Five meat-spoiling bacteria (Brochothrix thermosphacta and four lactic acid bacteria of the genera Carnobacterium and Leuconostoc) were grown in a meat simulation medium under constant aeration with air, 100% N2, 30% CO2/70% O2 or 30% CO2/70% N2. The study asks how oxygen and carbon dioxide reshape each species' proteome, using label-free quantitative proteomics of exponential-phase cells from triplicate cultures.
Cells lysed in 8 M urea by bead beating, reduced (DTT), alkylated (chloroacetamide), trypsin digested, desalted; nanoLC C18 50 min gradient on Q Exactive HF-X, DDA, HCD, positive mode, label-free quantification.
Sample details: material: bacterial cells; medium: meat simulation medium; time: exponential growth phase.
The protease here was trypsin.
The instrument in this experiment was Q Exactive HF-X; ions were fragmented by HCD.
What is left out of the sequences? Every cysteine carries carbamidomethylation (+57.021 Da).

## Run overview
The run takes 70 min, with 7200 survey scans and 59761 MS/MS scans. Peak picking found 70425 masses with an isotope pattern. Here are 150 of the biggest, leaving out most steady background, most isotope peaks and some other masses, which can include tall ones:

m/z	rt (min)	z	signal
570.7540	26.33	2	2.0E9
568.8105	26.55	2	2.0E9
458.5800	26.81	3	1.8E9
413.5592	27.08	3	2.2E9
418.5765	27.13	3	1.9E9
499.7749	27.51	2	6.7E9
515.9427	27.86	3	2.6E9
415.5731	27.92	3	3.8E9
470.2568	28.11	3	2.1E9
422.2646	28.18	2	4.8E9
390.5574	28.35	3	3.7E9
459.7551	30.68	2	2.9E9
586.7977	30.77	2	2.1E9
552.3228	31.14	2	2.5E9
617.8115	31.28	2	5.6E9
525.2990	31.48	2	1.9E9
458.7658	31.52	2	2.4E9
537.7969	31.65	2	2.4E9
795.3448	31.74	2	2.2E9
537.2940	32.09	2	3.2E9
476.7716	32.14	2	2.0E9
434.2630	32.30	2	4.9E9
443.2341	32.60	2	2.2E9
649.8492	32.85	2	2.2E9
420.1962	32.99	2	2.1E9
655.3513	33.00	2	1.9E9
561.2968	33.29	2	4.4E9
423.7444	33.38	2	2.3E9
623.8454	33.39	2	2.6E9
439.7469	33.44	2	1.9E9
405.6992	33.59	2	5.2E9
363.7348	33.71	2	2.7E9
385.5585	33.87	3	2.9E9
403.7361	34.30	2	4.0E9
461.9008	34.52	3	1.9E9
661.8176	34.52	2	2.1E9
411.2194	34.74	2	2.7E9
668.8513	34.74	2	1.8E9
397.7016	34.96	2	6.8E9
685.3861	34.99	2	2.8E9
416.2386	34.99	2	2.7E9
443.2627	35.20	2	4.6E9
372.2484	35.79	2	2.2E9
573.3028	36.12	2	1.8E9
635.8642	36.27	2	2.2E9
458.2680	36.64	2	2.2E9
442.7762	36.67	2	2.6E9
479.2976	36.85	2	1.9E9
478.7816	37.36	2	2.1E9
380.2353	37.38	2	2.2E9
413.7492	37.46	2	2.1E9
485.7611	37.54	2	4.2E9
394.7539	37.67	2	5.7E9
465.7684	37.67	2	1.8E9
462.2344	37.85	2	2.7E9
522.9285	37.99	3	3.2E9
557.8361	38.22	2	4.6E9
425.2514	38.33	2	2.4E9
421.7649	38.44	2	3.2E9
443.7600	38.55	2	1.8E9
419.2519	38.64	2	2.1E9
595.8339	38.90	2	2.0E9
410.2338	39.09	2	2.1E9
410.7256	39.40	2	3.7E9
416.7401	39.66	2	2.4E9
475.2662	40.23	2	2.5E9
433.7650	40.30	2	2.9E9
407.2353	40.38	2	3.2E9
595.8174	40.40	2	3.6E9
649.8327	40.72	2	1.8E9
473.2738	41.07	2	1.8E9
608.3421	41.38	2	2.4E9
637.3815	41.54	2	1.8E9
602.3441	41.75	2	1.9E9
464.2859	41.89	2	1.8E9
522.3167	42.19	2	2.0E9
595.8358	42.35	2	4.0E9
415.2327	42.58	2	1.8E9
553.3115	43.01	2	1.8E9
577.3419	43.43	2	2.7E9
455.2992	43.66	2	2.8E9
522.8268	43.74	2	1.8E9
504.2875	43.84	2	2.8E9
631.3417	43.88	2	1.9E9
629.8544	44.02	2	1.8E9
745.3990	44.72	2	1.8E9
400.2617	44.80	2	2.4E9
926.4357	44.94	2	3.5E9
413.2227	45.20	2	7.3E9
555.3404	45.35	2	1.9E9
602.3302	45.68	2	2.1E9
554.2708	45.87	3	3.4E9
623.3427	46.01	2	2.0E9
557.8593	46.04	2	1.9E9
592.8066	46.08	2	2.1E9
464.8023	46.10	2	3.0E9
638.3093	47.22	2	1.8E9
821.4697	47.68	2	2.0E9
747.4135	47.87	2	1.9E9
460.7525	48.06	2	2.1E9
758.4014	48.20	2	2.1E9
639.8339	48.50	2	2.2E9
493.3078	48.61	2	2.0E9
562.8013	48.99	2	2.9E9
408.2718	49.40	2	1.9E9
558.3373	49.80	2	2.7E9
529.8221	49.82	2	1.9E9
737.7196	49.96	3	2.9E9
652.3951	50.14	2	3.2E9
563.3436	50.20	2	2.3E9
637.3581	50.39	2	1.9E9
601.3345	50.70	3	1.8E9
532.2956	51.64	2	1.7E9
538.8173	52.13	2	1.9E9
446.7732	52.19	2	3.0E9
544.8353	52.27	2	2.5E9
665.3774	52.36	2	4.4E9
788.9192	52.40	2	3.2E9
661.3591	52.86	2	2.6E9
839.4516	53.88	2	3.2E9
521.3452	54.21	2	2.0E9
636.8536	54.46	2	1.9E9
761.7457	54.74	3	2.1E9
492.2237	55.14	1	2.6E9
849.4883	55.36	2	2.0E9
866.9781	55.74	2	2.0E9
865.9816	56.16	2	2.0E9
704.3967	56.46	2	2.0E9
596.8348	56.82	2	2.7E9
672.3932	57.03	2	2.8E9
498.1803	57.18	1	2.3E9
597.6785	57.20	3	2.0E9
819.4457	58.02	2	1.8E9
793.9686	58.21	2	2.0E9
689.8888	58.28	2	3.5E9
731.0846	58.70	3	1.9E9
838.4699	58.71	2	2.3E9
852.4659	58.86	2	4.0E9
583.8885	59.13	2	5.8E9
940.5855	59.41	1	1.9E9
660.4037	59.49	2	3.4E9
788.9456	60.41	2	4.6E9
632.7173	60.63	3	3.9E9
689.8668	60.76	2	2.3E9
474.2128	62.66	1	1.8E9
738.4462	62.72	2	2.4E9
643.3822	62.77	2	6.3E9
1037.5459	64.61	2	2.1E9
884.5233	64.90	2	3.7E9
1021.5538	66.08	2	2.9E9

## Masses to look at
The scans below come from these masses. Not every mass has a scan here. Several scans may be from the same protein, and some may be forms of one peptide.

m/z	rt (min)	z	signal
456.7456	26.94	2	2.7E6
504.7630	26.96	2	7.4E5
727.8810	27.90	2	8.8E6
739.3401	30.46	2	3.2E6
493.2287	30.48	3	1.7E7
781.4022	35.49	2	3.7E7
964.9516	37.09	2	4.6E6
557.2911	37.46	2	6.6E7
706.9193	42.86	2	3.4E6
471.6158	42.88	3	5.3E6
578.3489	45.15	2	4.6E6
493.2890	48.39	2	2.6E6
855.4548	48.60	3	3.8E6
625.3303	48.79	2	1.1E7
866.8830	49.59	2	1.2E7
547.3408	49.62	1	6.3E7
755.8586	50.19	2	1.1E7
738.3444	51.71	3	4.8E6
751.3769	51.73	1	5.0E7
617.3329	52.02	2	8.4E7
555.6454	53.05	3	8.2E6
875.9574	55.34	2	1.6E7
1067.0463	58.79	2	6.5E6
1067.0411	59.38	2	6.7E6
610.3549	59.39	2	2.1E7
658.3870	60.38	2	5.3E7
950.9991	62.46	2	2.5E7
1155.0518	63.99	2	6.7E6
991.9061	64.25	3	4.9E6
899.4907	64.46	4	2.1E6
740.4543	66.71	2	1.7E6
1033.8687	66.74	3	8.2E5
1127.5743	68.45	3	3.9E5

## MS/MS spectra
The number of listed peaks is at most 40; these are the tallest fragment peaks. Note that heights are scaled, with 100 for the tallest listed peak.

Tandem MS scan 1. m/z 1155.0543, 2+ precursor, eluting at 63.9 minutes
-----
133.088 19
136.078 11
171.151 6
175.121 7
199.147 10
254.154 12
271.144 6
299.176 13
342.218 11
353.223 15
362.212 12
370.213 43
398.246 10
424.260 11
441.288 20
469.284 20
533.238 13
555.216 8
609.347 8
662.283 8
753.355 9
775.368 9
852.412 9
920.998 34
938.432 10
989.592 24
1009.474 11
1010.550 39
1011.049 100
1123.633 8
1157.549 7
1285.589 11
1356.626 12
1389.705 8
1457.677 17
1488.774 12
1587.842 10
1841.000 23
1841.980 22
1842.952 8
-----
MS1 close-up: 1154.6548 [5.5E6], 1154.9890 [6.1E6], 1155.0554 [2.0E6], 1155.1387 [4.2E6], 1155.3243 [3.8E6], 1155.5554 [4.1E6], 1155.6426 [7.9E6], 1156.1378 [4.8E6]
Possible peptides:
1. VVYFEDVTAEFAYLEGEGDR: 99%
Interpreted peaks: 175.121 = y1; 533.238 = y5; 662.283 = y6; 775.368 = y7; 938.432 = y8; 1009.474 = y9; 1285.589 = y11; 1356.626 = y12; 1457.677 = y13; 199.147 = b2; 362.212 = b3; 753.355 = b6; 171.151 = a2; 555.216 = YFED internal; 136.078 = imm Y

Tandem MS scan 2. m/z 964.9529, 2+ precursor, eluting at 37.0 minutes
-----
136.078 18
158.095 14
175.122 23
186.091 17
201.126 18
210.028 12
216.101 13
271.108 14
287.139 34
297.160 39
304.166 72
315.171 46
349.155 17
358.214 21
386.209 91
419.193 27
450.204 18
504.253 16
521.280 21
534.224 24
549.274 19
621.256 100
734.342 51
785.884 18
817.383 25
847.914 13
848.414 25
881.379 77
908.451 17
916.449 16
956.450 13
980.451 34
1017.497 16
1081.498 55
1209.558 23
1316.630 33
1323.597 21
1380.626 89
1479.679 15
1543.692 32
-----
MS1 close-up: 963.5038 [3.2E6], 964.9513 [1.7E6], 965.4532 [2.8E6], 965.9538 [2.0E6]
Possible peptides:
1. VTNAYGNQTVM(ox)ISDDER: 99%
Interpreted peaks: 175.122 = y1; 304.166 = y2; 419.193 = y3; 534.224 = y4; 621.256 = y5; 734.342 = y6; 881.379 = y7; 980.451 = y8; 1081.498 = y9; 1209.558 = y10; 1323.597 = y11; 1380.626 = y12; 1543.692 = y13; 201.126 = b2; 315.171 = b3; 386.209 = b4; 549.274 = b5; 158.095 = y1-NH3; 287.139 = y2-NH3; 817.383 = y7-CH4SO; 916.449 = y8-CH4SO; 1017.497 = y9-CH4SO; 1316.630 = y12-CH4SO; 297.160 = b3-H2O; 358.214 = a4; 521.280 = a5; 186.091 = NA internal; 216.101 = TN internal; 349.155 = NAY internal; 450.204 = TNAY internal; 136.078 = imm Y

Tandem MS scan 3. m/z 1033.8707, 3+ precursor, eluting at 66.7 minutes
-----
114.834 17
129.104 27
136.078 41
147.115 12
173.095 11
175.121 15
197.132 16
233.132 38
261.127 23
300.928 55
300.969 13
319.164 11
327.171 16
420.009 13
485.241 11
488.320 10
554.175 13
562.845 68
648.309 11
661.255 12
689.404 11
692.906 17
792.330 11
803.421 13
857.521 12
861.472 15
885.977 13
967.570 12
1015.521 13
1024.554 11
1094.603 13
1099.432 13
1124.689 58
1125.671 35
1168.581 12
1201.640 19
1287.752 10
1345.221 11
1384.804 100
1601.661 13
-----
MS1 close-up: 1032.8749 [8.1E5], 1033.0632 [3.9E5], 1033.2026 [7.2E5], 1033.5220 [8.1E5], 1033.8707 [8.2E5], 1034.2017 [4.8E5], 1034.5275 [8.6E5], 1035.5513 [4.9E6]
Possible peptides:
1. TATASAYDLYEDDNALPYPGLLNVIVDGK picked at isotope +1: 85%
2. anything else: 15%
Interpreted peaks: 147.115 = y1; 319.164 = y3; 857.521 = y8; 1124.689 = y11; 562.845 = y11²⁺; 1287.752 = y12; 1384.804 = y13; 692.906 = y13²⁺; 173.095 = b2; 129.104 = y1-H2O; 327.171 = b4-H2O; 485.241 = b6-H2O; 648.309 = b7-H2O; 233.132 = PY-CO internal; 261.127 = PY internal; 136.078 = imm Y

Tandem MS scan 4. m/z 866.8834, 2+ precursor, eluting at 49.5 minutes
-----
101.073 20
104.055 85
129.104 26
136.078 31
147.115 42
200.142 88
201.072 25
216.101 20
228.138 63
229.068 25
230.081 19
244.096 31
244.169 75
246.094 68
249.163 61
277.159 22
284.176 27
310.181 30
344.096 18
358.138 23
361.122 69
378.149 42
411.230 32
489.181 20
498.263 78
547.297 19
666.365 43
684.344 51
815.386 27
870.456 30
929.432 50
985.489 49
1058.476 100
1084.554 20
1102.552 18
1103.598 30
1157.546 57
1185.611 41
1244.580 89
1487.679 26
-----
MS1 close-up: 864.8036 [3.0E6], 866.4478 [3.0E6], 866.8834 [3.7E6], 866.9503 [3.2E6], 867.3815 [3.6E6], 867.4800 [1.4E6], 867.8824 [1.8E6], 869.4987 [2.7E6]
Possible peptides:
1. MNDQSVENMWSTYK: 99%
Interpreted peaks: 147.115 = y1; 310.181 = y2; 411.230 = y3; 498.263 = y4; 684.344 = y5; 815.386 = y6; 929.432 = y7; 1058.476 = y8; 1157.546 = y9; 1244.580 = y10; 1487.679 = y12; 246.094 = b2; 361.122 = b3; 489.181 = b4; 129.104 = y1-H2O; 229.068 = b2-NH3; 344.096 = b3-NH3; 216.101 = QS internal; 230.081 = ND internal; 244.096 = DQ internal; 358.138 = NDQ internal; 101.073 = imm Q; 104.055 = imm M; 136.078 = imm Y

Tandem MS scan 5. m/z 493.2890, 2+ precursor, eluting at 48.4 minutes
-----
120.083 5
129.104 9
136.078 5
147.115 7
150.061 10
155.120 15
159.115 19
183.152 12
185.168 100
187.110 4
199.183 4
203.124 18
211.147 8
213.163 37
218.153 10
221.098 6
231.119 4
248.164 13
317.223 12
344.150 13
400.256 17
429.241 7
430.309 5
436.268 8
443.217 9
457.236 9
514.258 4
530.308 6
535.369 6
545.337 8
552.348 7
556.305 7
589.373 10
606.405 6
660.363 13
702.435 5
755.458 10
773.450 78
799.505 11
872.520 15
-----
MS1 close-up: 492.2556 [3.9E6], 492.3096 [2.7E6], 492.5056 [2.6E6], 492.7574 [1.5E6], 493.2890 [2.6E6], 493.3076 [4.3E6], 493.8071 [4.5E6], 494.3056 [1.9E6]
Possible peptides:
1. KVNDVPANK picked at isotope +1: 25%
2. anything else: 75%
Interpreted peaks: 147.115 = y1; 429.241 = y4; 457.236 = b4; 556.305 = b5; 211.147 = b2-NH3

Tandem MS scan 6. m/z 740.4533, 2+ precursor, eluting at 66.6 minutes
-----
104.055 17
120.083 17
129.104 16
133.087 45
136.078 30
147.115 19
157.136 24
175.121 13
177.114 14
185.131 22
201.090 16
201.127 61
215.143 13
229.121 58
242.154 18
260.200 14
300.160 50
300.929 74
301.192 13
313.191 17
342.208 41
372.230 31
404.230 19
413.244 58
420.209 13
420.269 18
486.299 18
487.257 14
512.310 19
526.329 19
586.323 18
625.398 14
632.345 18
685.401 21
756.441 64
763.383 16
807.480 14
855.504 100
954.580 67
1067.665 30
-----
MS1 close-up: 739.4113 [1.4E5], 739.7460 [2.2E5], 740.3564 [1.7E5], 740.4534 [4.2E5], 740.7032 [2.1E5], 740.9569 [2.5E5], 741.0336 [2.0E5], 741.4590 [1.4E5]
Possible peptides:
1. LDLALVVAVVDAGPK: 99%
Interpreted peaks: 147.115 = y1; 301.192 = y3; 372.230 = y4; 487.257 = y5; 586.323 = y6; 685.401 = y7; 756.441 = y8; 855.504 = y9; 954.580 = y10; 1067.665 = y11; 229.121 = b2; 342.208 = b3; 413.244 = b4; 526.329 = b5; 625.398 = b6; 129.104 = y1-H2O; 201.127 = a2; 157.136 = LA-CO internal; 185.131 = LA internal; 300.160 = DLA internal

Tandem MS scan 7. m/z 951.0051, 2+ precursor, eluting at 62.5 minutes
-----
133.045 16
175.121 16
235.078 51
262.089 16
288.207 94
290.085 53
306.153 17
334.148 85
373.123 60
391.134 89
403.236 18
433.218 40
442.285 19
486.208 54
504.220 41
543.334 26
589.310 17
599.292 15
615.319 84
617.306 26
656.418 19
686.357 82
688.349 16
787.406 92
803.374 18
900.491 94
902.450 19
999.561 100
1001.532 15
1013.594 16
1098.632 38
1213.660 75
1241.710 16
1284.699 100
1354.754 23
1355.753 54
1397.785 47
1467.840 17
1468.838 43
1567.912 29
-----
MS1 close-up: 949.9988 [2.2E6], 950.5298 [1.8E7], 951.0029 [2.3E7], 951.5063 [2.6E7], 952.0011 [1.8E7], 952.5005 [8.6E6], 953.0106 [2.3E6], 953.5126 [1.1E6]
Possible peptides:
1. CETLLADVVLTAPDDLR: 99%
Interpreted peaks: 175.121 = y1; 288.207 = y2; 403.236 = y3; 615.319 = y5; 686.357 = y6; 787.406 = y7; 900.491 = y8; 999.561 = y9; 1098.632 = y10; 1213.660 = y11; 1284.699 = y12; 1397.785 = y13; 290.085 = b2; 391.134 = b3; 504.220 = b4; 617.306 = b5; 688.349 = b6; 803.374 = b7; 902.450 = b8; 373.123 = b3-H2O; 486.208 = b4-H2O; 599.292 = b5-H2O; 133.045 = a1; 262.089 = a2; 589.310 = a5
Probably mixed in: M(ox)SVVINDLNEIITGPLR/2 at m/z 950.53, with 235.078 = b2; 334.148 = b3; 433.218 = b4; 442.285 = y4; 543.334 = y5; 656.418 = y6; 1354.754 = y12; 1467.840 = y13

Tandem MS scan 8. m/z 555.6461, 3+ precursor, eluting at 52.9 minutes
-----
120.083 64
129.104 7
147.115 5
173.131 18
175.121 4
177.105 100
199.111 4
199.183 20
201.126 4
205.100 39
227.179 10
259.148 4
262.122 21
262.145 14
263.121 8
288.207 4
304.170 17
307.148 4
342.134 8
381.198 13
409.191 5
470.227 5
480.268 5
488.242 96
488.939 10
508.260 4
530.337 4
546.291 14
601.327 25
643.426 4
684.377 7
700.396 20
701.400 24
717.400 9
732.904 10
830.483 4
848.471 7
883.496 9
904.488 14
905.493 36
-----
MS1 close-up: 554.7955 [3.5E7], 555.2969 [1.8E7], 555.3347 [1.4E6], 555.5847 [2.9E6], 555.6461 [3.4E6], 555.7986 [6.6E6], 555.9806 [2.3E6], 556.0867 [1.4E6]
Possible peptides:
1. SLPTELGHITDVINR: 90%
Interpreted peaks: 175.121 = y1; 717.400 = y6; 830.483 = y7; 684.377 = y12²⁺; 732.904 = y13²⁺; 488.939 = y13³⁺; 201.126 = b2; 173.131 = a2
Probably mixed in: GFGFVIPEDK/2 at m/z 554.79, with 147.115 = y1; 205.100 = b2; 262.122 = b3; 262.145 = y2; 409.191 = b4; 488.242 = y4; 508.260 = b5; 601.327 = y5; 700.396 = y6; 904.488 = y8

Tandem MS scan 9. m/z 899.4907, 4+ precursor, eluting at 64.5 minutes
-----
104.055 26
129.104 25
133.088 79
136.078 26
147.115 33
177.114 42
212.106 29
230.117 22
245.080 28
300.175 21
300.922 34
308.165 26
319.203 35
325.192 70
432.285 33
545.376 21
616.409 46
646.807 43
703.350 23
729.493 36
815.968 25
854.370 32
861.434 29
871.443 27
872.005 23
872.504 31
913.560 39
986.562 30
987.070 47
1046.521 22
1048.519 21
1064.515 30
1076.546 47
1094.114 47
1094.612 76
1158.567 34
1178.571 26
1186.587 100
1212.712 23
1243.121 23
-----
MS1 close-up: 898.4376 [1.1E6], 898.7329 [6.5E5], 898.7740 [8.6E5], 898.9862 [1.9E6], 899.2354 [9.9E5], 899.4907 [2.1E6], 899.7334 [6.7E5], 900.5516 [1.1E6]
Possible peptides:
1. EDVPHFEPLNNLSQTQLADKTQDELLAILTAK picked at isotope +3: 85%
2. anything else: 15%
Interpreted peaks: 147.115 = y1; 319.203 = y3; 432.285 = y4; 545.376 = y5; 616.409 = y6; 729.493 = y7; 872.005 = y16²⁺; 986.562 = y18²⁺; 1094.114 = y20²⁺; 245.080 = b2; 854.370 = b7; 1064.515 = b9; 1178.571 = b10; 646.807 = b11²⁺; 703.350 = b12²⁺; 861.434 = b15²⁺; 129.104 = y1-H2O; 1046.521 = b9-H2O; 325.192 = PLN internal; 872.504 = y16²⁺ 13C; 987.070 = y18²⁺ 13C; 1094.612 = y20²⁺ 13C

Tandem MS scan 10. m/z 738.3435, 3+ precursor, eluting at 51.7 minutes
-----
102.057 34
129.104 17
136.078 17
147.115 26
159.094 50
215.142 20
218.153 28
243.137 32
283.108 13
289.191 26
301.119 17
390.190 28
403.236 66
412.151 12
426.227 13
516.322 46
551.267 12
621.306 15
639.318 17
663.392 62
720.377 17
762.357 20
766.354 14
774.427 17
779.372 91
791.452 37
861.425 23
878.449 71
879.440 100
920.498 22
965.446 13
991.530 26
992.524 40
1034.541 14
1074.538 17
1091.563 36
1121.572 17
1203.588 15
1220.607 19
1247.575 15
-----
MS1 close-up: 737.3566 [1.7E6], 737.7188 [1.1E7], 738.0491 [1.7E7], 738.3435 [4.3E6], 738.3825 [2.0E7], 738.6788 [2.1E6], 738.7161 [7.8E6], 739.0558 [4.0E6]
Possible peptides:
1. KDNPSIGDDYAAWPFGDSEK picked at isotope +1: 60%
2. anything else: 40%
Interpreted peaks: 147.115 = y1; 779.372 = y7; 390.190 = y7²⁺; 965.446 = y8; 1247.575 = b12; 129.104 = y1-H2O; 102.057 = imm E; 136.078 = imm Y; 159.094 = imm W

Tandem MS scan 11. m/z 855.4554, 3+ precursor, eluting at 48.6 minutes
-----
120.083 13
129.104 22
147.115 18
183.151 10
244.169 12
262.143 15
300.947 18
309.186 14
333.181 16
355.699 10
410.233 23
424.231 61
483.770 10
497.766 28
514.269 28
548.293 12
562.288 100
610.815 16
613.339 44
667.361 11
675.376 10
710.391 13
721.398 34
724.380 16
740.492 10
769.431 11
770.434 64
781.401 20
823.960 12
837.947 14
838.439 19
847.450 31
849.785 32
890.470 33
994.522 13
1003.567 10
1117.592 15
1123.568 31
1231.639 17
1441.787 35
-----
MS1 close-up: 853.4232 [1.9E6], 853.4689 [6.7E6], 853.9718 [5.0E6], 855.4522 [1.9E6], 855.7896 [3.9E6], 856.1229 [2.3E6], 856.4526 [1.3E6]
Possible peptides:
1. IREDVPHFEPLNNLSQTQLADK: 99%
Interpreted peaks: 147.115 = y1; 262.143 = y2; 333.181 = y3; 675.376 = y6; 890.470 = y8; 1117.592 = y10; 1231.639 = y11; 1441.787 = y13; 721.398 = y13²⁺; 514.269 = b4; 613.339 = b5; 710.391 = b6; 355.699 = b6²⁺; 847.450 = b7; 424.231 = b7²⁺; 994.522 = b8; 497.766 = b8²⁺; 1123.568 = b9; 562.288 = b9²⁺; 610.815 = b10²⁺; 667.361 = b11²⁺; 724.380 = b12²⁺; 781.401 = b13²⁺; 837.947 = b14²⁺; 129.104 = y1-H2O; 849.785 = p-NH3³⁺; 120.083 = imm F

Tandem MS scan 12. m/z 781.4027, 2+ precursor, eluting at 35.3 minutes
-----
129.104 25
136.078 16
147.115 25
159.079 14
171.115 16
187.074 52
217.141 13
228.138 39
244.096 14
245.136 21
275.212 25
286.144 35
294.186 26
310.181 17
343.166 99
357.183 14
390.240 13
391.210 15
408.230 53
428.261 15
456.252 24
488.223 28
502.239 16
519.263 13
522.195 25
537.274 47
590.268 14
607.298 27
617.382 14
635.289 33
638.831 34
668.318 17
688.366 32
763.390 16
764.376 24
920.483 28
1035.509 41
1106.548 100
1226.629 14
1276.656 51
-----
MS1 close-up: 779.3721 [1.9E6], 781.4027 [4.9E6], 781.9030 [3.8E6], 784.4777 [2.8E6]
Possible peptides:
1. DAVGIADSTDNIDKK: 99%
Interpreted peaks: 147.115 = y1; 275.212 = y2; 390.240 = y3; 920.483 = y8; 1035.509 = y9; 1106.548 = y10; 1276.656 = y12; 638.831 = y12²⁺; 688.366 = y13²⁺; 187.074 = b2; 286.144 = b3; 343.166 = b4; 456.252 = b5; 129.104 = y1-H2O; 159.079 = a2; 171.115 = AV internal; 228.138 = NI internal; 357.183 = GIAD internal

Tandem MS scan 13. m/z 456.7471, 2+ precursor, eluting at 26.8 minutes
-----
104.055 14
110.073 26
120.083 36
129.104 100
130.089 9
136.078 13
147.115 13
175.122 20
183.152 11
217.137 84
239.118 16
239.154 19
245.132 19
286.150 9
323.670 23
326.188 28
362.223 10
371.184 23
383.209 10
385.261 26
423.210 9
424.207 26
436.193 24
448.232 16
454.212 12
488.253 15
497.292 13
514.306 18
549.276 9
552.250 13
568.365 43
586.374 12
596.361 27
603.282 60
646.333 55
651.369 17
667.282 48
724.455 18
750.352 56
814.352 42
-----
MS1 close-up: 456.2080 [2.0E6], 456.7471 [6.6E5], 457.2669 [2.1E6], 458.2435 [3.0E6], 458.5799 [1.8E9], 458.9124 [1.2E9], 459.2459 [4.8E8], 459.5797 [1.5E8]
Possible peptides:
1. FNHEPLR: 99%
Interpreted peaks: 175.122 = y1; 385.261 = y3; 514.306 = y4; 651.369 = y5; 326.188 = y5²⁺; 383.209 = y6²⁺; 371.184 = a3; 448.232 = p-NH3²⁺; 110.073 = imm H; 120.083 = imm F

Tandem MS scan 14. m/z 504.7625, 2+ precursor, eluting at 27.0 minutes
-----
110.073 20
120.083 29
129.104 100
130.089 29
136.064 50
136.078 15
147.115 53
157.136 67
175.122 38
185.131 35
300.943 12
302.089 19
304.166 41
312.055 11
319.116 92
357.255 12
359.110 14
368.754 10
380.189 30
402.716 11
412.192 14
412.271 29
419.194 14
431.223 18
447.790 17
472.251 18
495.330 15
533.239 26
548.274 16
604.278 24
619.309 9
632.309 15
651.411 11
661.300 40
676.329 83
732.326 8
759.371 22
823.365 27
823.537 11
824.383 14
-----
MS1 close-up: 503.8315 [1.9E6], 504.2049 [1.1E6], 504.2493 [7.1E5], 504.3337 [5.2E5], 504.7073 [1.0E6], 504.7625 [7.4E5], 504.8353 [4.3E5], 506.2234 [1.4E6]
Possible peptides:
1. FGKDN(deam)GLEK: 50%
2. anything else: 50%
Interpreted peaks: 147.115 = y1; 402.716 = y7²⁺; 431.223 = y8²⁺; 130.089 = y1-NH3; 120.083 = imm F

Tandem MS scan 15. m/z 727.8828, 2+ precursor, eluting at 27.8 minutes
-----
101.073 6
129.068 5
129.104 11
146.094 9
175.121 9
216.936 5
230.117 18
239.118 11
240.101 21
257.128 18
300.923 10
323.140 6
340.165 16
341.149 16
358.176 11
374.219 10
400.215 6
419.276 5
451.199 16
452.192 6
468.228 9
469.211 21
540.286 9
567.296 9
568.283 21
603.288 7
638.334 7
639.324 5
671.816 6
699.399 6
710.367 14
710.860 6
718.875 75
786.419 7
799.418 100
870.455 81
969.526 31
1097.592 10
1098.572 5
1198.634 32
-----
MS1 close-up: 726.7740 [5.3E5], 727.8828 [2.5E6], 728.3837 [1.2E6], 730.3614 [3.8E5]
Possible peptides:
1. QQTQVAPVNDQAR: 99%
Interpreted peaks: 175.121 = y1; 374.219 = y3; 603.288 = y5; 799.418 = y7; 400.215 = y7²⁺; 870.455 = y8; 969.526 = y9; 1097.592 = y10; 1198.634 = y11; 257.128 = b2; 358.176 = b3; 540.286 = y10-H2O²⁺; 239.118 = b2-H2O; 240.101 = b2-NH3; 340.165 = b3-H2O; 341.149 = b3-NH3; 468.228 = b4-H2O; 469.211 = b4-NH3; 567.296 = b5-H2O; 568.283 = b5-NH3; 638.334 = b6-H2O; 639.324 = b6-NH3; 101.073 = a1; 718.875 = p-H2O²⁺; 230.117 = QT internal

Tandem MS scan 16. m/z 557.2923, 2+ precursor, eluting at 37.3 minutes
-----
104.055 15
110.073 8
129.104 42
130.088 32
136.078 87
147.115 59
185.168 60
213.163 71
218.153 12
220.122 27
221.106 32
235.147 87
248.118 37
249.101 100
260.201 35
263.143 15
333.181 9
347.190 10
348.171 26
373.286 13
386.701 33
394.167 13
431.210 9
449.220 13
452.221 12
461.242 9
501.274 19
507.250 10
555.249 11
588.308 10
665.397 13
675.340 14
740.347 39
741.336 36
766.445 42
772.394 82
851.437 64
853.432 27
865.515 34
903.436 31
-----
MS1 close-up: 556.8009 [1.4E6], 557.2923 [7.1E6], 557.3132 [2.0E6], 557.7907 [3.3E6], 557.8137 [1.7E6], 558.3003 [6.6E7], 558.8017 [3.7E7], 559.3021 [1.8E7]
Possible peptides:
1. YVGSFVQADK: 90%
Interpreted peaks: 147.115 = y1; 333.181 = y3; 461.242 = y4; 851.437 = y8; 263.143 = b2; 129.104 = y1-H2O; 130.088 = y1-NH3; 235.147 = a2; 136.078 = imm Y

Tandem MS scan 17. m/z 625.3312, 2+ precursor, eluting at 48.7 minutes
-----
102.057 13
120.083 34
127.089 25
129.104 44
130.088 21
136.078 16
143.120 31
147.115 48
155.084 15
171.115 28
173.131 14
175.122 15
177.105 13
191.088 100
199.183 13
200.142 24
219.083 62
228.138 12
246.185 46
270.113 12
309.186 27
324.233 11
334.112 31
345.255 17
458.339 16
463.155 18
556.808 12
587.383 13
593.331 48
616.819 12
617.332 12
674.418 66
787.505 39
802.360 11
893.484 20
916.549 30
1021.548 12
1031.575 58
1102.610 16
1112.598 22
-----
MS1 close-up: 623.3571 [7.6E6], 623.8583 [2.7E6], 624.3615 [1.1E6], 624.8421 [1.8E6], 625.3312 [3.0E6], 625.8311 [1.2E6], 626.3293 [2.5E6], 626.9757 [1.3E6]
Possible peptides:
1. M(ox)ADELSELVVK: 99%
Interpreted peaks: 147.115 = y1; 246.185 = y2; 345.255 = y3; 458.339 = y4; 587.383 = y5; 674.418 = y6; 787.505 = y7; 916.549 = y8; 1031.575 = y9; 1102.610 = y10; 219.083 = b2; 334.112 = b3; 463.155 = b4; 129.104 = y1-H2O; 130.088 = y1-NH3; 155.084 = b2-CH4SO; 270.113 = b3-CH4SO; 191.088 = a2; 593.331 = p-CH4SO²⁺; 616.819 = p-NH3²⁺; 102.057 = imm E

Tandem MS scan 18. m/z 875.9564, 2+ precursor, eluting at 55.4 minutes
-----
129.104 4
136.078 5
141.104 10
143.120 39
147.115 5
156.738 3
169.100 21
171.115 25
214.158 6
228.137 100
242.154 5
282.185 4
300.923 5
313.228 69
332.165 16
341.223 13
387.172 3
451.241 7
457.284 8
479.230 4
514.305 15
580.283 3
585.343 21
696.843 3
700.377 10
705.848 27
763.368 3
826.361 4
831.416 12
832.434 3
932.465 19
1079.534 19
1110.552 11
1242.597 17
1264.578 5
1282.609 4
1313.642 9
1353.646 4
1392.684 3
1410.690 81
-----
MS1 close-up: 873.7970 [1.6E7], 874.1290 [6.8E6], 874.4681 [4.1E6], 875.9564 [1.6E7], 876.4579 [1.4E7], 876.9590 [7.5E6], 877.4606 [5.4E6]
Possible peptides:
1. VAGIPAYFTMDAGPNVK: 99%
Interpreted peaks: 147.115 = y1; 457.284 = y4; 514.305 = y5; 585.343 = y6; 700.377 = y7; 831.416 = y8; 932.465 = y9; 1079.534 = y10; 1242.597 = y11; 1313.642 = y12; 1410.690 = y13; 705.848 = y13²⁺; 171.115 = b2; 228.137 = b3; 341.223 = b4; 129.104 = y1-H2O; 1392.684 = y13-H2O; 696.843 = y13-H2O²⁺; 143.120 = a2; 313.228 = a4; 141.104 = PA-CO internal; 169.100 = PA internal; 242.154 = AGI internal; 282.185 = IPA internal; 332.165 = PAY internal; 580.283 = PAYFT internal; 136.078 = imm Y

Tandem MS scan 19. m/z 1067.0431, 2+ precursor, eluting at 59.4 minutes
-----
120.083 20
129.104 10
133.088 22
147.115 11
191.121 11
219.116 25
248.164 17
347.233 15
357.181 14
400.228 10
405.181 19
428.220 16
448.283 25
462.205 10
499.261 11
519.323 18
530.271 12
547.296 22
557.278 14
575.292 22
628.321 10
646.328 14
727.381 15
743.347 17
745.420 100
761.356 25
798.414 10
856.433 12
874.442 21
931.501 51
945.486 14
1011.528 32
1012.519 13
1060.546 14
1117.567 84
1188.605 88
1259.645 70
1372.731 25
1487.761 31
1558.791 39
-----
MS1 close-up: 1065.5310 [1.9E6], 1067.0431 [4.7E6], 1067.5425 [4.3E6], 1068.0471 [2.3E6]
Possible peptides:
1. FAAN(deam)GLADLAAGEWPEATVTK: 98%
Interpreted peaks: 147.115 = y1; 248.164 = y2; 347.233 = y3; 448.283 = y4; 519.323 = y5; 745.420 = y7; 931.501 = y8; 1060.546 = y9; 1117.567 = y10; 1188.605 = y11; 1259.645 = y12; 1372.731 = y13; 1487.761 = y14; 1558.791 = y15; 219.116 = b2; 405.181 = b4; 462.205 = b5; 575.292 = b6; 646.328 = b7; 761.356 = b8; 874.442 = b9; 945.486 = b10; 129.104 = y1-H2O; 557.278 = b6-H2O; 628.321 = b7-H2O; 743.347 = b8-H2O; 856.433 = b9-H2O; 191.121 = a2; 547.296 = a6; 357.181 = AN(deam)GL internal; 120.083 = imm F

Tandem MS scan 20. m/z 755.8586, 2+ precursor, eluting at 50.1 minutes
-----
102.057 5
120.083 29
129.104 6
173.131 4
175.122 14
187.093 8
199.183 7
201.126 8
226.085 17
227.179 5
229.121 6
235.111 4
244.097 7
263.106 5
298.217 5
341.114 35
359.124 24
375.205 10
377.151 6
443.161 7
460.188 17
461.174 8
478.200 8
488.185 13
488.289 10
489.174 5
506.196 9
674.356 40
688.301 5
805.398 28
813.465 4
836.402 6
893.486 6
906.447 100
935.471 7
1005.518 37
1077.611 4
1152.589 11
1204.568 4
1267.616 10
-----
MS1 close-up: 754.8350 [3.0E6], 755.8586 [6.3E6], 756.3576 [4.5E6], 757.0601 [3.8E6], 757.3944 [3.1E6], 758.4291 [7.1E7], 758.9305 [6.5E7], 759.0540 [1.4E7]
Possible peptides:
1. ENDFVTMGEIAER: 99%
Interpreted peaks: 175.122 = y1; 375.205 = y3; 488.289 = y4; 674.356 = y6; 805.398 = y7; 906.447 = y8; 1005.518 = y9; 1152.589 = y10; 1267.616 = y11; 244.097 = b2; 359.124 = b3; 506.196 = b4; 226.085 = b2-H2O; 341.114 = b3-H2O; 488.185 = b4-H2O; 688.301 = b6-H2O; 102.057 = a1; 478.200 = a4; 173.131 = VT-CO internal; 201.126 = VT internal; 235.111 = DF-CO internal; 263.106 = DF internal; 377.151 = NDF internal; 120.083 = imm F

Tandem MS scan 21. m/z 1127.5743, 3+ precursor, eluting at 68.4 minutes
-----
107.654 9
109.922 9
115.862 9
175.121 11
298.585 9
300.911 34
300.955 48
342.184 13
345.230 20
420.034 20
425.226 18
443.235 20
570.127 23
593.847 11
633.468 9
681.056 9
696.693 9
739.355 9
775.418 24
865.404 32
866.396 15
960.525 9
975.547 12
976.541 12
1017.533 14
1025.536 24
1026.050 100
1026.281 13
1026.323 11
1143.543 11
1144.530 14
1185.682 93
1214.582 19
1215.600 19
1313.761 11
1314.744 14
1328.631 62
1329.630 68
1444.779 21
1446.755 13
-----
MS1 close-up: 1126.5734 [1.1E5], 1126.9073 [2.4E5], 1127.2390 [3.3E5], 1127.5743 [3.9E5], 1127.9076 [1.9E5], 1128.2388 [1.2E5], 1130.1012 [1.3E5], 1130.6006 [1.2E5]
Possible peptides:
1. NALTMHATTMAANPPFTYMQPLSLALMDAVR picked at isotope +3: 85%
2. anything else: 15%
Interpreted peaks: 175.121 = y1; 345.230 = y3; 775.418 = y7; 975.547 = y9; 1185.682 = y11; 1313.761 = y12; 1444.779 = y13; 1025.536 = y18²⁺; 739.355 = b7; 1143.543 = b11; 1214.582 = b12; 1328.631 = b13; 443.235 = y4-NH3; 342.184 = PPF internal; 1329.630 = b13 13C

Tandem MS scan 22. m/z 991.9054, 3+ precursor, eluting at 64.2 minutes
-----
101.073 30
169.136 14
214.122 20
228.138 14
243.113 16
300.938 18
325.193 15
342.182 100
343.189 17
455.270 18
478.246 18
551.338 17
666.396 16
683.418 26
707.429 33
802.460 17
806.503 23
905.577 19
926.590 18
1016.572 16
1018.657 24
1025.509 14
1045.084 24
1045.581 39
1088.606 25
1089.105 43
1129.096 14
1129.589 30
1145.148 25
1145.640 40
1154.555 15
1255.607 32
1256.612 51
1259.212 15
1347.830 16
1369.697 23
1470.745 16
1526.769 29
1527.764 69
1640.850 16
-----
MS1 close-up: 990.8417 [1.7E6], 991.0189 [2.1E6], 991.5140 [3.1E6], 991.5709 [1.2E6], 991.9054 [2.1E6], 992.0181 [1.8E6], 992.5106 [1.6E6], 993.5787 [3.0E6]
Possible peptides:
1. VGSVINIISGPSNSADIESILVVGVHGPLK picked at isotope +2: 90%
Interpreted peaks: 551.338 = y5; 707.429 = y7; 806.503 = y8; 905.577 = y9; 1018.657 = y10; 1347.830 = y13; 1016.572 = y20²⁺; 1045.084 = y21²⁺; 1088.606 = y22²⁺; 1145.148 = y23²⁺; 683.418 = b7; 325.193 = b4-H2O; 666.396 = b7-NH3; 1045.581 = y21²⁺ 13C; 1089.105 = y22²⁺ 13C; 1145.640 = y23²⁺ 13C

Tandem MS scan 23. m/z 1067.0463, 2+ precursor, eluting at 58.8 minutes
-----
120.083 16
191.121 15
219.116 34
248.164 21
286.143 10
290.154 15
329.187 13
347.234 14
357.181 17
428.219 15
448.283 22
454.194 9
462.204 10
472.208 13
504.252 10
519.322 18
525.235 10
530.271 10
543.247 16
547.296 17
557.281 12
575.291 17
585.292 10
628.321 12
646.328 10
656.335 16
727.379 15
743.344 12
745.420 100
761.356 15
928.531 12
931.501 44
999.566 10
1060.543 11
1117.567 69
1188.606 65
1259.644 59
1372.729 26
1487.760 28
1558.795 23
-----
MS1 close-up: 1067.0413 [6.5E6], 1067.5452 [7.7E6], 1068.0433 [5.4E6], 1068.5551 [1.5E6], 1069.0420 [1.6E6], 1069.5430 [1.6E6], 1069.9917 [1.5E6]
The same precursor as scan 19. Shared peaks include scan 19's y8, y9, y10, y11, y12, y13, y14 and y15.
Possible peptides:
1. FAAN(deam)GLADLAAGEWPEATVTK: 98%
Interpreted peaks: 248.164 = y2; 347.234 = y3; 448.283 = y4; 519.322 = y5; 745.420 = y7; 931.501 = y8; 1060.543 = y9; 1117.567 = y10; 1188.606 = y11; 1259.644 = y12; 1372.729 = y13; 1487.760 = y14; 1558.795 = y15; 219.116 = b2; 290.154 = b3; 462.204 = b5; 575.291 = b6; 646.328 = b7; 761.356 = b8; 557.281 = b6-H2O; 628.321 = b7-H2O; 743.344 = b8-H2O; 191.121 = a2; 547.296 = a6; 286.143 = N(deam)GL internal; 357.181 = AN(deam)GL internal; 120.083 = imm F

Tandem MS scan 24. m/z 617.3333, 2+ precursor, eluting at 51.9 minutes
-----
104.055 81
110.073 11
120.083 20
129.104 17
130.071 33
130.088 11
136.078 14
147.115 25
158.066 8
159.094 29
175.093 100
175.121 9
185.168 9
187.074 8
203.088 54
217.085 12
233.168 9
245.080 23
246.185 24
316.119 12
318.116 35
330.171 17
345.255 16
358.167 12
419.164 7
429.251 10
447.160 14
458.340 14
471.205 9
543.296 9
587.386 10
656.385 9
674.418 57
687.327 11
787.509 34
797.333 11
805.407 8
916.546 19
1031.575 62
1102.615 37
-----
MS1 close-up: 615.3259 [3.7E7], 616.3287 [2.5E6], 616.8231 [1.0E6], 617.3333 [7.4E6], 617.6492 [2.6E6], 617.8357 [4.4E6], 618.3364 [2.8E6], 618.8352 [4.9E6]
Against scan 17, the neutral mass is about 16.00 Da lighter. Shared peaks include scan 17's y3, y4, y5, y6, y7, y8, y9 and y10. Moved by the same mass: that scan's b2 to 203.088, b3 to 318.116, b4 to 447.160.
Possible peptides:
1. MADELSELVVK: 99%
Interpreted peaks: 147.115 = y1; 246.185 = y2; 345.255 = y3; 458.340 = y4; 587.386 = y5; 674.418 = y6; 787.509 = y7; 916.546 = y8; 1031.575 = y9; 1102.615 = y10; 203.088 = b2; 318.116 = b3; 447.160 = b4; 129.104 = y1-H2O; 130.088 = y1-NH3; 543.296 = y10-NH3²⁺; 175.093 = a2; 419.164 = a4; 187.074 = AD internal; 217.085 = SE internal; 245.080 = DE internal; 316.119 = ADE internal; 330.171 = ELS internal; 358.167 = DEL internal; 104.055 = imm M

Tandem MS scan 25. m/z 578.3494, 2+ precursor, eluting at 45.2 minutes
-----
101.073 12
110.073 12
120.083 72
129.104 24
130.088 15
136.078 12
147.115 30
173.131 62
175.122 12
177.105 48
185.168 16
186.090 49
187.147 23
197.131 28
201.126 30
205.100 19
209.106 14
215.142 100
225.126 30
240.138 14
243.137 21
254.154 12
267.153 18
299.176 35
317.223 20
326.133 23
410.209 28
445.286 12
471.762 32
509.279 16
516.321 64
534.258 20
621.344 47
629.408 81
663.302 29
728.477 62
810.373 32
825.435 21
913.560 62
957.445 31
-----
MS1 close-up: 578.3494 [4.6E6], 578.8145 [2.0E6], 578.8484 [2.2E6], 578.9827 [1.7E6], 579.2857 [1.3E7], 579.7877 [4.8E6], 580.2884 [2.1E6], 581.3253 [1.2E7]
Possible peptides:
1. ELGQVIAQGIK: 99%
Interpreted peaks: 147.115 = y1; 317.223 = y3; 445.286 = y4; 516.321 = y5; 629.408 = y6; 728.477 = y7; 913.560 = y9; 243.137 = b2; 129.104 = y1-H2O; 130.088 = y1-NH3; 225.126 = b2-H2O; 410.209 = b4-H2O; 509.279 = b5-H2O; 215.142 = a2; 186.090 = GQ internal; 299.176 = LGQ internal; 101.073 = imm Q
Probably mixed in: SLFFEGSNEK/2 at m/z 579.29, with 201.126 = b2; 534.258 = y5; 663.302 = y6; 810.373 = y7; 957.445 = y8

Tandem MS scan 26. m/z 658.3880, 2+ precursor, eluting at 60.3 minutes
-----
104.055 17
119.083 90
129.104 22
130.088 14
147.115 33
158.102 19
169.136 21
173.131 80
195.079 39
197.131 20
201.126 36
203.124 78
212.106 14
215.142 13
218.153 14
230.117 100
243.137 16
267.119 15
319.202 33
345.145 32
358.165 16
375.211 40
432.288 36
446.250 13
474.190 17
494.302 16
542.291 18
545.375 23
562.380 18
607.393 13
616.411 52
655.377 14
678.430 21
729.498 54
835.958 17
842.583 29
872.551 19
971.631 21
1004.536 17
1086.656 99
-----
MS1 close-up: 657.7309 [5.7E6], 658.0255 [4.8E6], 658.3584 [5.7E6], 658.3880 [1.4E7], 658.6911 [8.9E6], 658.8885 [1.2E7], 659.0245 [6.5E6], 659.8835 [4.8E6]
Possible peptides:
1. TQDELLAILTAK: 99%
Interpreted peaks: 147.115 = y1; 218.153 = y2; 319.202 = y3; 432.288 = y4; 545.375 = y5; 616.411 = y6; 729.498 = y7; 842.583 = y8; 971.631 = y9; 1086.656 = y10; 230.117 = b2; 345.145 = b3; 474.190 = b4; 129.104 = y1-H2O; 130.088 = y1-NH3; 201.126 = y2-NH3; 212.106 = b2-H2O; 197.131 = LT-H2O internal; 215.142 = LT internal; 243.137 = EL internal; 358.165 = DEL internal

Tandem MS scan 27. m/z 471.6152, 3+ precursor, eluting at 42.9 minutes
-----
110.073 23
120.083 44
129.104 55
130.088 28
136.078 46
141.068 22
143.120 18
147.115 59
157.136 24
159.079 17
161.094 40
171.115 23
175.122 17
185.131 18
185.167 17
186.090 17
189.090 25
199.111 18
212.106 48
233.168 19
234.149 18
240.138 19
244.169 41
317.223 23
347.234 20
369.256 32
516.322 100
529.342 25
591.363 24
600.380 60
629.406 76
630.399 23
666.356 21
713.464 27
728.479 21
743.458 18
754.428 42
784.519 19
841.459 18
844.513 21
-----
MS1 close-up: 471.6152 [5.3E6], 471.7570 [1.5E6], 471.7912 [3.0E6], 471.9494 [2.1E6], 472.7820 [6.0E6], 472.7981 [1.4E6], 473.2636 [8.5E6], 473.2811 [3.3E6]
Relative to scan 25, this peptide measures about 257.14 Da heavier. Recurring here: scan 25's y1, y3, y5, y6 and y7.
Possible peptides:
1. EKELGQVIAQGIK: 90%
Interpreted peaks: 147.115 = y1; 317.223 = y3; 516.322 = y5; 629.406 = y6; 728.479 = y7; 129.104 = y1-H2O; 130.088 = y1-NH3; 240.138 = b2-H2O

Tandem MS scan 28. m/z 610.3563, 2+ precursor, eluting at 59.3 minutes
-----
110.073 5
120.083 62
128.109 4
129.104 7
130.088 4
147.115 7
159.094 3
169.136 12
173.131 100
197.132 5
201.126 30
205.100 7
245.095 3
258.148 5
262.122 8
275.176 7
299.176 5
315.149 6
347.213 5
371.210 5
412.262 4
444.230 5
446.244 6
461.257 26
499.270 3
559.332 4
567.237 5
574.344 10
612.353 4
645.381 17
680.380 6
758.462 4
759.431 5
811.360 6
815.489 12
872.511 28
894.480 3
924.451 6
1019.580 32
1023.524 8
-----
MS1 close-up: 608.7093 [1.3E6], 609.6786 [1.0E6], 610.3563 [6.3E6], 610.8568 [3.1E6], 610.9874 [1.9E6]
Possible peptides:
1. SIFGGLAIWQK: 99%
Interpreted peaks: 147.115 = y1; 275.176 = y2; 461.257 = y3; 574.344 = y4; 645.381 = y5; 758.462 = y6; 815.489 = y7; 872.511 = y8; 1019.580 = y9; 201.126 = b2; 129.104 = y1-H2O; 130.088 = y1-NH3; 258.148 = y2-NH3; 444.230 = b5-H2O; 173.131 = a2; 205.100 = FG internal; 262.122 = FGG internal; 299.176 = GGLA internal; 315.149 = WQ internal; 499.270 = AIWQ internal; 120.083 = imm F; 159.094 = imm W

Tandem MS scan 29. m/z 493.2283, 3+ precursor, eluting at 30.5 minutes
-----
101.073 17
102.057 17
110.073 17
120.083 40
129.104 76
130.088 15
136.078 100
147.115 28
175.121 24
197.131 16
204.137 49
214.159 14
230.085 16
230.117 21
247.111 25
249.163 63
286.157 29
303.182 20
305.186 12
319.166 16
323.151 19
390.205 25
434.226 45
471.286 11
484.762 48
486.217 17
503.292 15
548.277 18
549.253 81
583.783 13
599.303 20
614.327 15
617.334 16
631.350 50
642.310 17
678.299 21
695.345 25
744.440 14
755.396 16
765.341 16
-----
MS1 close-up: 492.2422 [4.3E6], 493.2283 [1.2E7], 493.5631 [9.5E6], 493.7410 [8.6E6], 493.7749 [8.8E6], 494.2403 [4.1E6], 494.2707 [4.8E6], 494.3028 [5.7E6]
Possible peptides:
1. ANHYLNSEDMQR: 99%
Interpreted peaks: 175.121 = y1; 303.182 = y2; 434.226 = y3; 549.253 = y4; 678.299 = y5; 323.151 = b3; 486.217 = b4; 599.303 = b5; 286.157 = y2-NH3; 101.073 = imm Q; 102.057 = imm E; 110.073 = imm H; 136.078 = imm Y
Probably mixed in: QLQNIADGK/2 at m/z 493.77, with 147.115 = y1; 204.137 = y2; 319.166 = y3; 390.205 = y4; 503.292 = y5; 617.334 = y6

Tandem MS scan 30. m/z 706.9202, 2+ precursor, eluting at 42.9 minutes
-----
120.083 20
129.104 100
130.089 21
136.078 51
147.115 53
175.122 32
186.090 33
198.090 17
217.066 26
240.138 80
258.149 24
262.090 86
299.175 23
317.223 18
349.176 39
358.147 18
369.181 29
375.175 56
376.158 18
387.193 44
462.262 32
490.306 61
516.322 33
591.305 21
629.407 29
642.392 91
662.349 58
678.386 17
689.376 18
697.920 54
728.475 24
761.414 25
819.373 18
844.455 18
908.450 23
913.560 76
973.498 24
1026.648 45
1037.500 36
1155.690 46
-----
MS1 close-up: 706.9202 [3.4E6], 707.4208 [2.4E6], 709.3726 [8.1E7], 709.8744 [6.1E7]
The same neutral mass as scan 27, at another charge and at about the same time. Recurring here: scan 27's y1, y3, y5, y6 and y7.
Possible peptides:
1. EKELGQVIAQGIK: 99%
Interpreted peaks: 147.115 = y1; 317.223 = y3; 516.322 = y5; 629.407 = y6; 728.475 = y7; 913.560 = y9; 1026.648 = y10; 1155.690 = y11; 642.392 = y12²⁺; 258.149 = b2; 387.193 = b3; 129.104 = y1-H2O; 130.089 = y1-NH3; 240.138 = b2-H2O; 369.181 = b3-H2O; 697.920 = p-H2O²⁺; 299.175 = LGQ internal
Probably mixed in: M(ox)NLEM(ox)VAELSDK/2 at m/z 706.34, with 262.090 = b2; 349.176 = y3; 375.175 = b3; 462.262 = y4; 591.305 = y5; 662.349 = y6; 761.414 = y7; 908.450 = y8; 1037.500 = y9

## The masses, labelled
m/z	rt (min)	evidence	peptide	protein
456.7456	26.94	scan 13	FNHEPLR	smpB
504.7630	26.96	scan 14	FGKDN(deam)GLEK (only a guess)	nupN, if the peptide is right
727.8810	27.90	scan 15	QQTQVAPVNDQAR	mutL
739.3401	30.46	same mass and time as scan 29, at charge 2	ANHYLNSEDMQR	mutL
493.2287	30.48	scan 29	ANHYLNSEDMQR	mutL
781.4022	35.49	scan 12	DAVGIADSTDNIDKK	nupN
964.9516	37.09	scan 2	VTNAYGNQTVM(ox)ISDDER	Lactate utilization protein C (A0A291BZ09)
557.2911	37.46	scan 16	YVGSFVQADK	nupN
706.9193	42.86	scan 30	EKELGQVIAQGIK	mutL
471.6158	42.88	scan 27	EKELGQVIAQGIK	mutL
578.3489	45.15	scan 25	ELGQVIAQGIK	mutL
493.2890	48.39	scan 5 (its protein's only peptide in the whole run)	KVNDVPANK picked at isotope +1 (only a guess)	potA, if the peptide is right (rests on one peptide)
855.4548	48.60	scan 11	IREDVPHFEPLNNLSQTQLADK	Lactate utilization protein C (A0A291BZ09)
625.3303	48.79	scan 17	M(ox)ADELSELVVK	ASCH domain-containing protein (A0A1D2KMH0)
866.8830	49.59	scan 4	MNDQSVENMWSTYK	ASCH domain-containing protein (A0A1D2KMH0)
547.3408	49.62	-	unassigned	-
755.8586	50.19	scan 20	ENDFVTMGEIAER	mvd
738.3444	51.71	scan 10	KDNPSIGDDYAAWPFGDSEK picked at isotope +1 (uncertain)	ASCH domain-containing protein (A0A1D2KMH0), if the peptide is right
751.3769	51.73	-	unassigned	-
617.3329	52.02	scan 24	MADELSELVVK	ASCH domain-containing protein (A0A1D2KMH0)
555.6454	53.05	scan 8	SLPTELGHITDVINR	mutL
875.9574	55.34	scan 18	VAGIPAYFTMDAGPNVK	mvd
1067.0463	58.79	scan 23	FAAN(deam)GLADLAAGEWPEATVTK	Lactate utilization protein C (A0A291BZ09)
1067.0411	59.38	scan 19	FAAN(deam)GLADLAAGEWPEATVTK	Lactate utilization protein C (A0A291BZ09)
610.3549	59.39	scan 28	SIFGGLAIWQK	mvd
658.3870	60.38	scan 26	TQDELLAILTAK	Lactate utilization protein C (A0A291BZ09)
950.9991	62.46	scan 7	CETLLADVVLTAPDDLR	Lactate utilization protein C (A0A291BZ09)
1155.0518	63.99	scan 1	VVYFEDVTAEFAYLEGEGDR	ASCH domain-containing protein (A0A1D2KMH0)
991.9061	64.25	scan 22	VGSVINIISGPSNSADIESILVVGVHGPLK picked at isotope +2	Lactate utilization protein C (A0A291BZ09)
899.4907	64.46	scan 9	EDVPHFEPLNNLSQTQLADKTQDELLAILTAK picked at isotope +3	Lactate utilization protein C (A0A291BZ09)
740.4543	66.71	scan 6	LDLALVVAVVDAGPK	mvd
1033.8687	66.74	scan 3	TATASAYDLYEDDNALPYPGLLNVIVDGK picked at isotope +1	ASCH domain-containing protein (A0A1D2KMH0)
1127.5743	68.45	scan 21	NALTMHATTMAANPPFTYMQPLSLALMDAVR picked at isotope +3	mvd

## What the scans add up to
- Scans 1, 3, 4, 17 and 24: 4 peptides of ASCH domain-containing protein (BTBSAS_40109, A0A1D2KMH0). These scans cover residues 1-14, 35-45, 49-77 and 91-110 of its 150 residues. Scan 10 may belong here too.
- Scans 2, 7, 9, 11, 19, 22, 23 and 26: 7 peptides of Lactate utilization protein C (CNY62_08475, A0A291BZ09). These scans cover residues 26-76, 82-119 and 203-232 of its 240 residues.
- Scans 6, 18, 20, 21 and 28: 5 peptides of diphosphomevalonate decarboxylase (mvd, A0A2X0QLN4). These scans cover residues 140-150, 170-184, 222-265 and 269-285 of its 322 residues.
- Scans 8, 15, 25, 27, 29 and 30: 5 peptides of DNA mismatch repair protein MutL (mutL, A0A2X0S420). These scans cover residues 162-176, 310-322, 339-351 and 571-582 of its 619 residues.
- Scans 12 and 16: 2 peptides of BMP family ABC transporter substrate-binding protein (nupN, A0A1D2KQK5). These scans cover residues 203-212 and 317-331 of its 354 residues. Scan 14 may belong here too.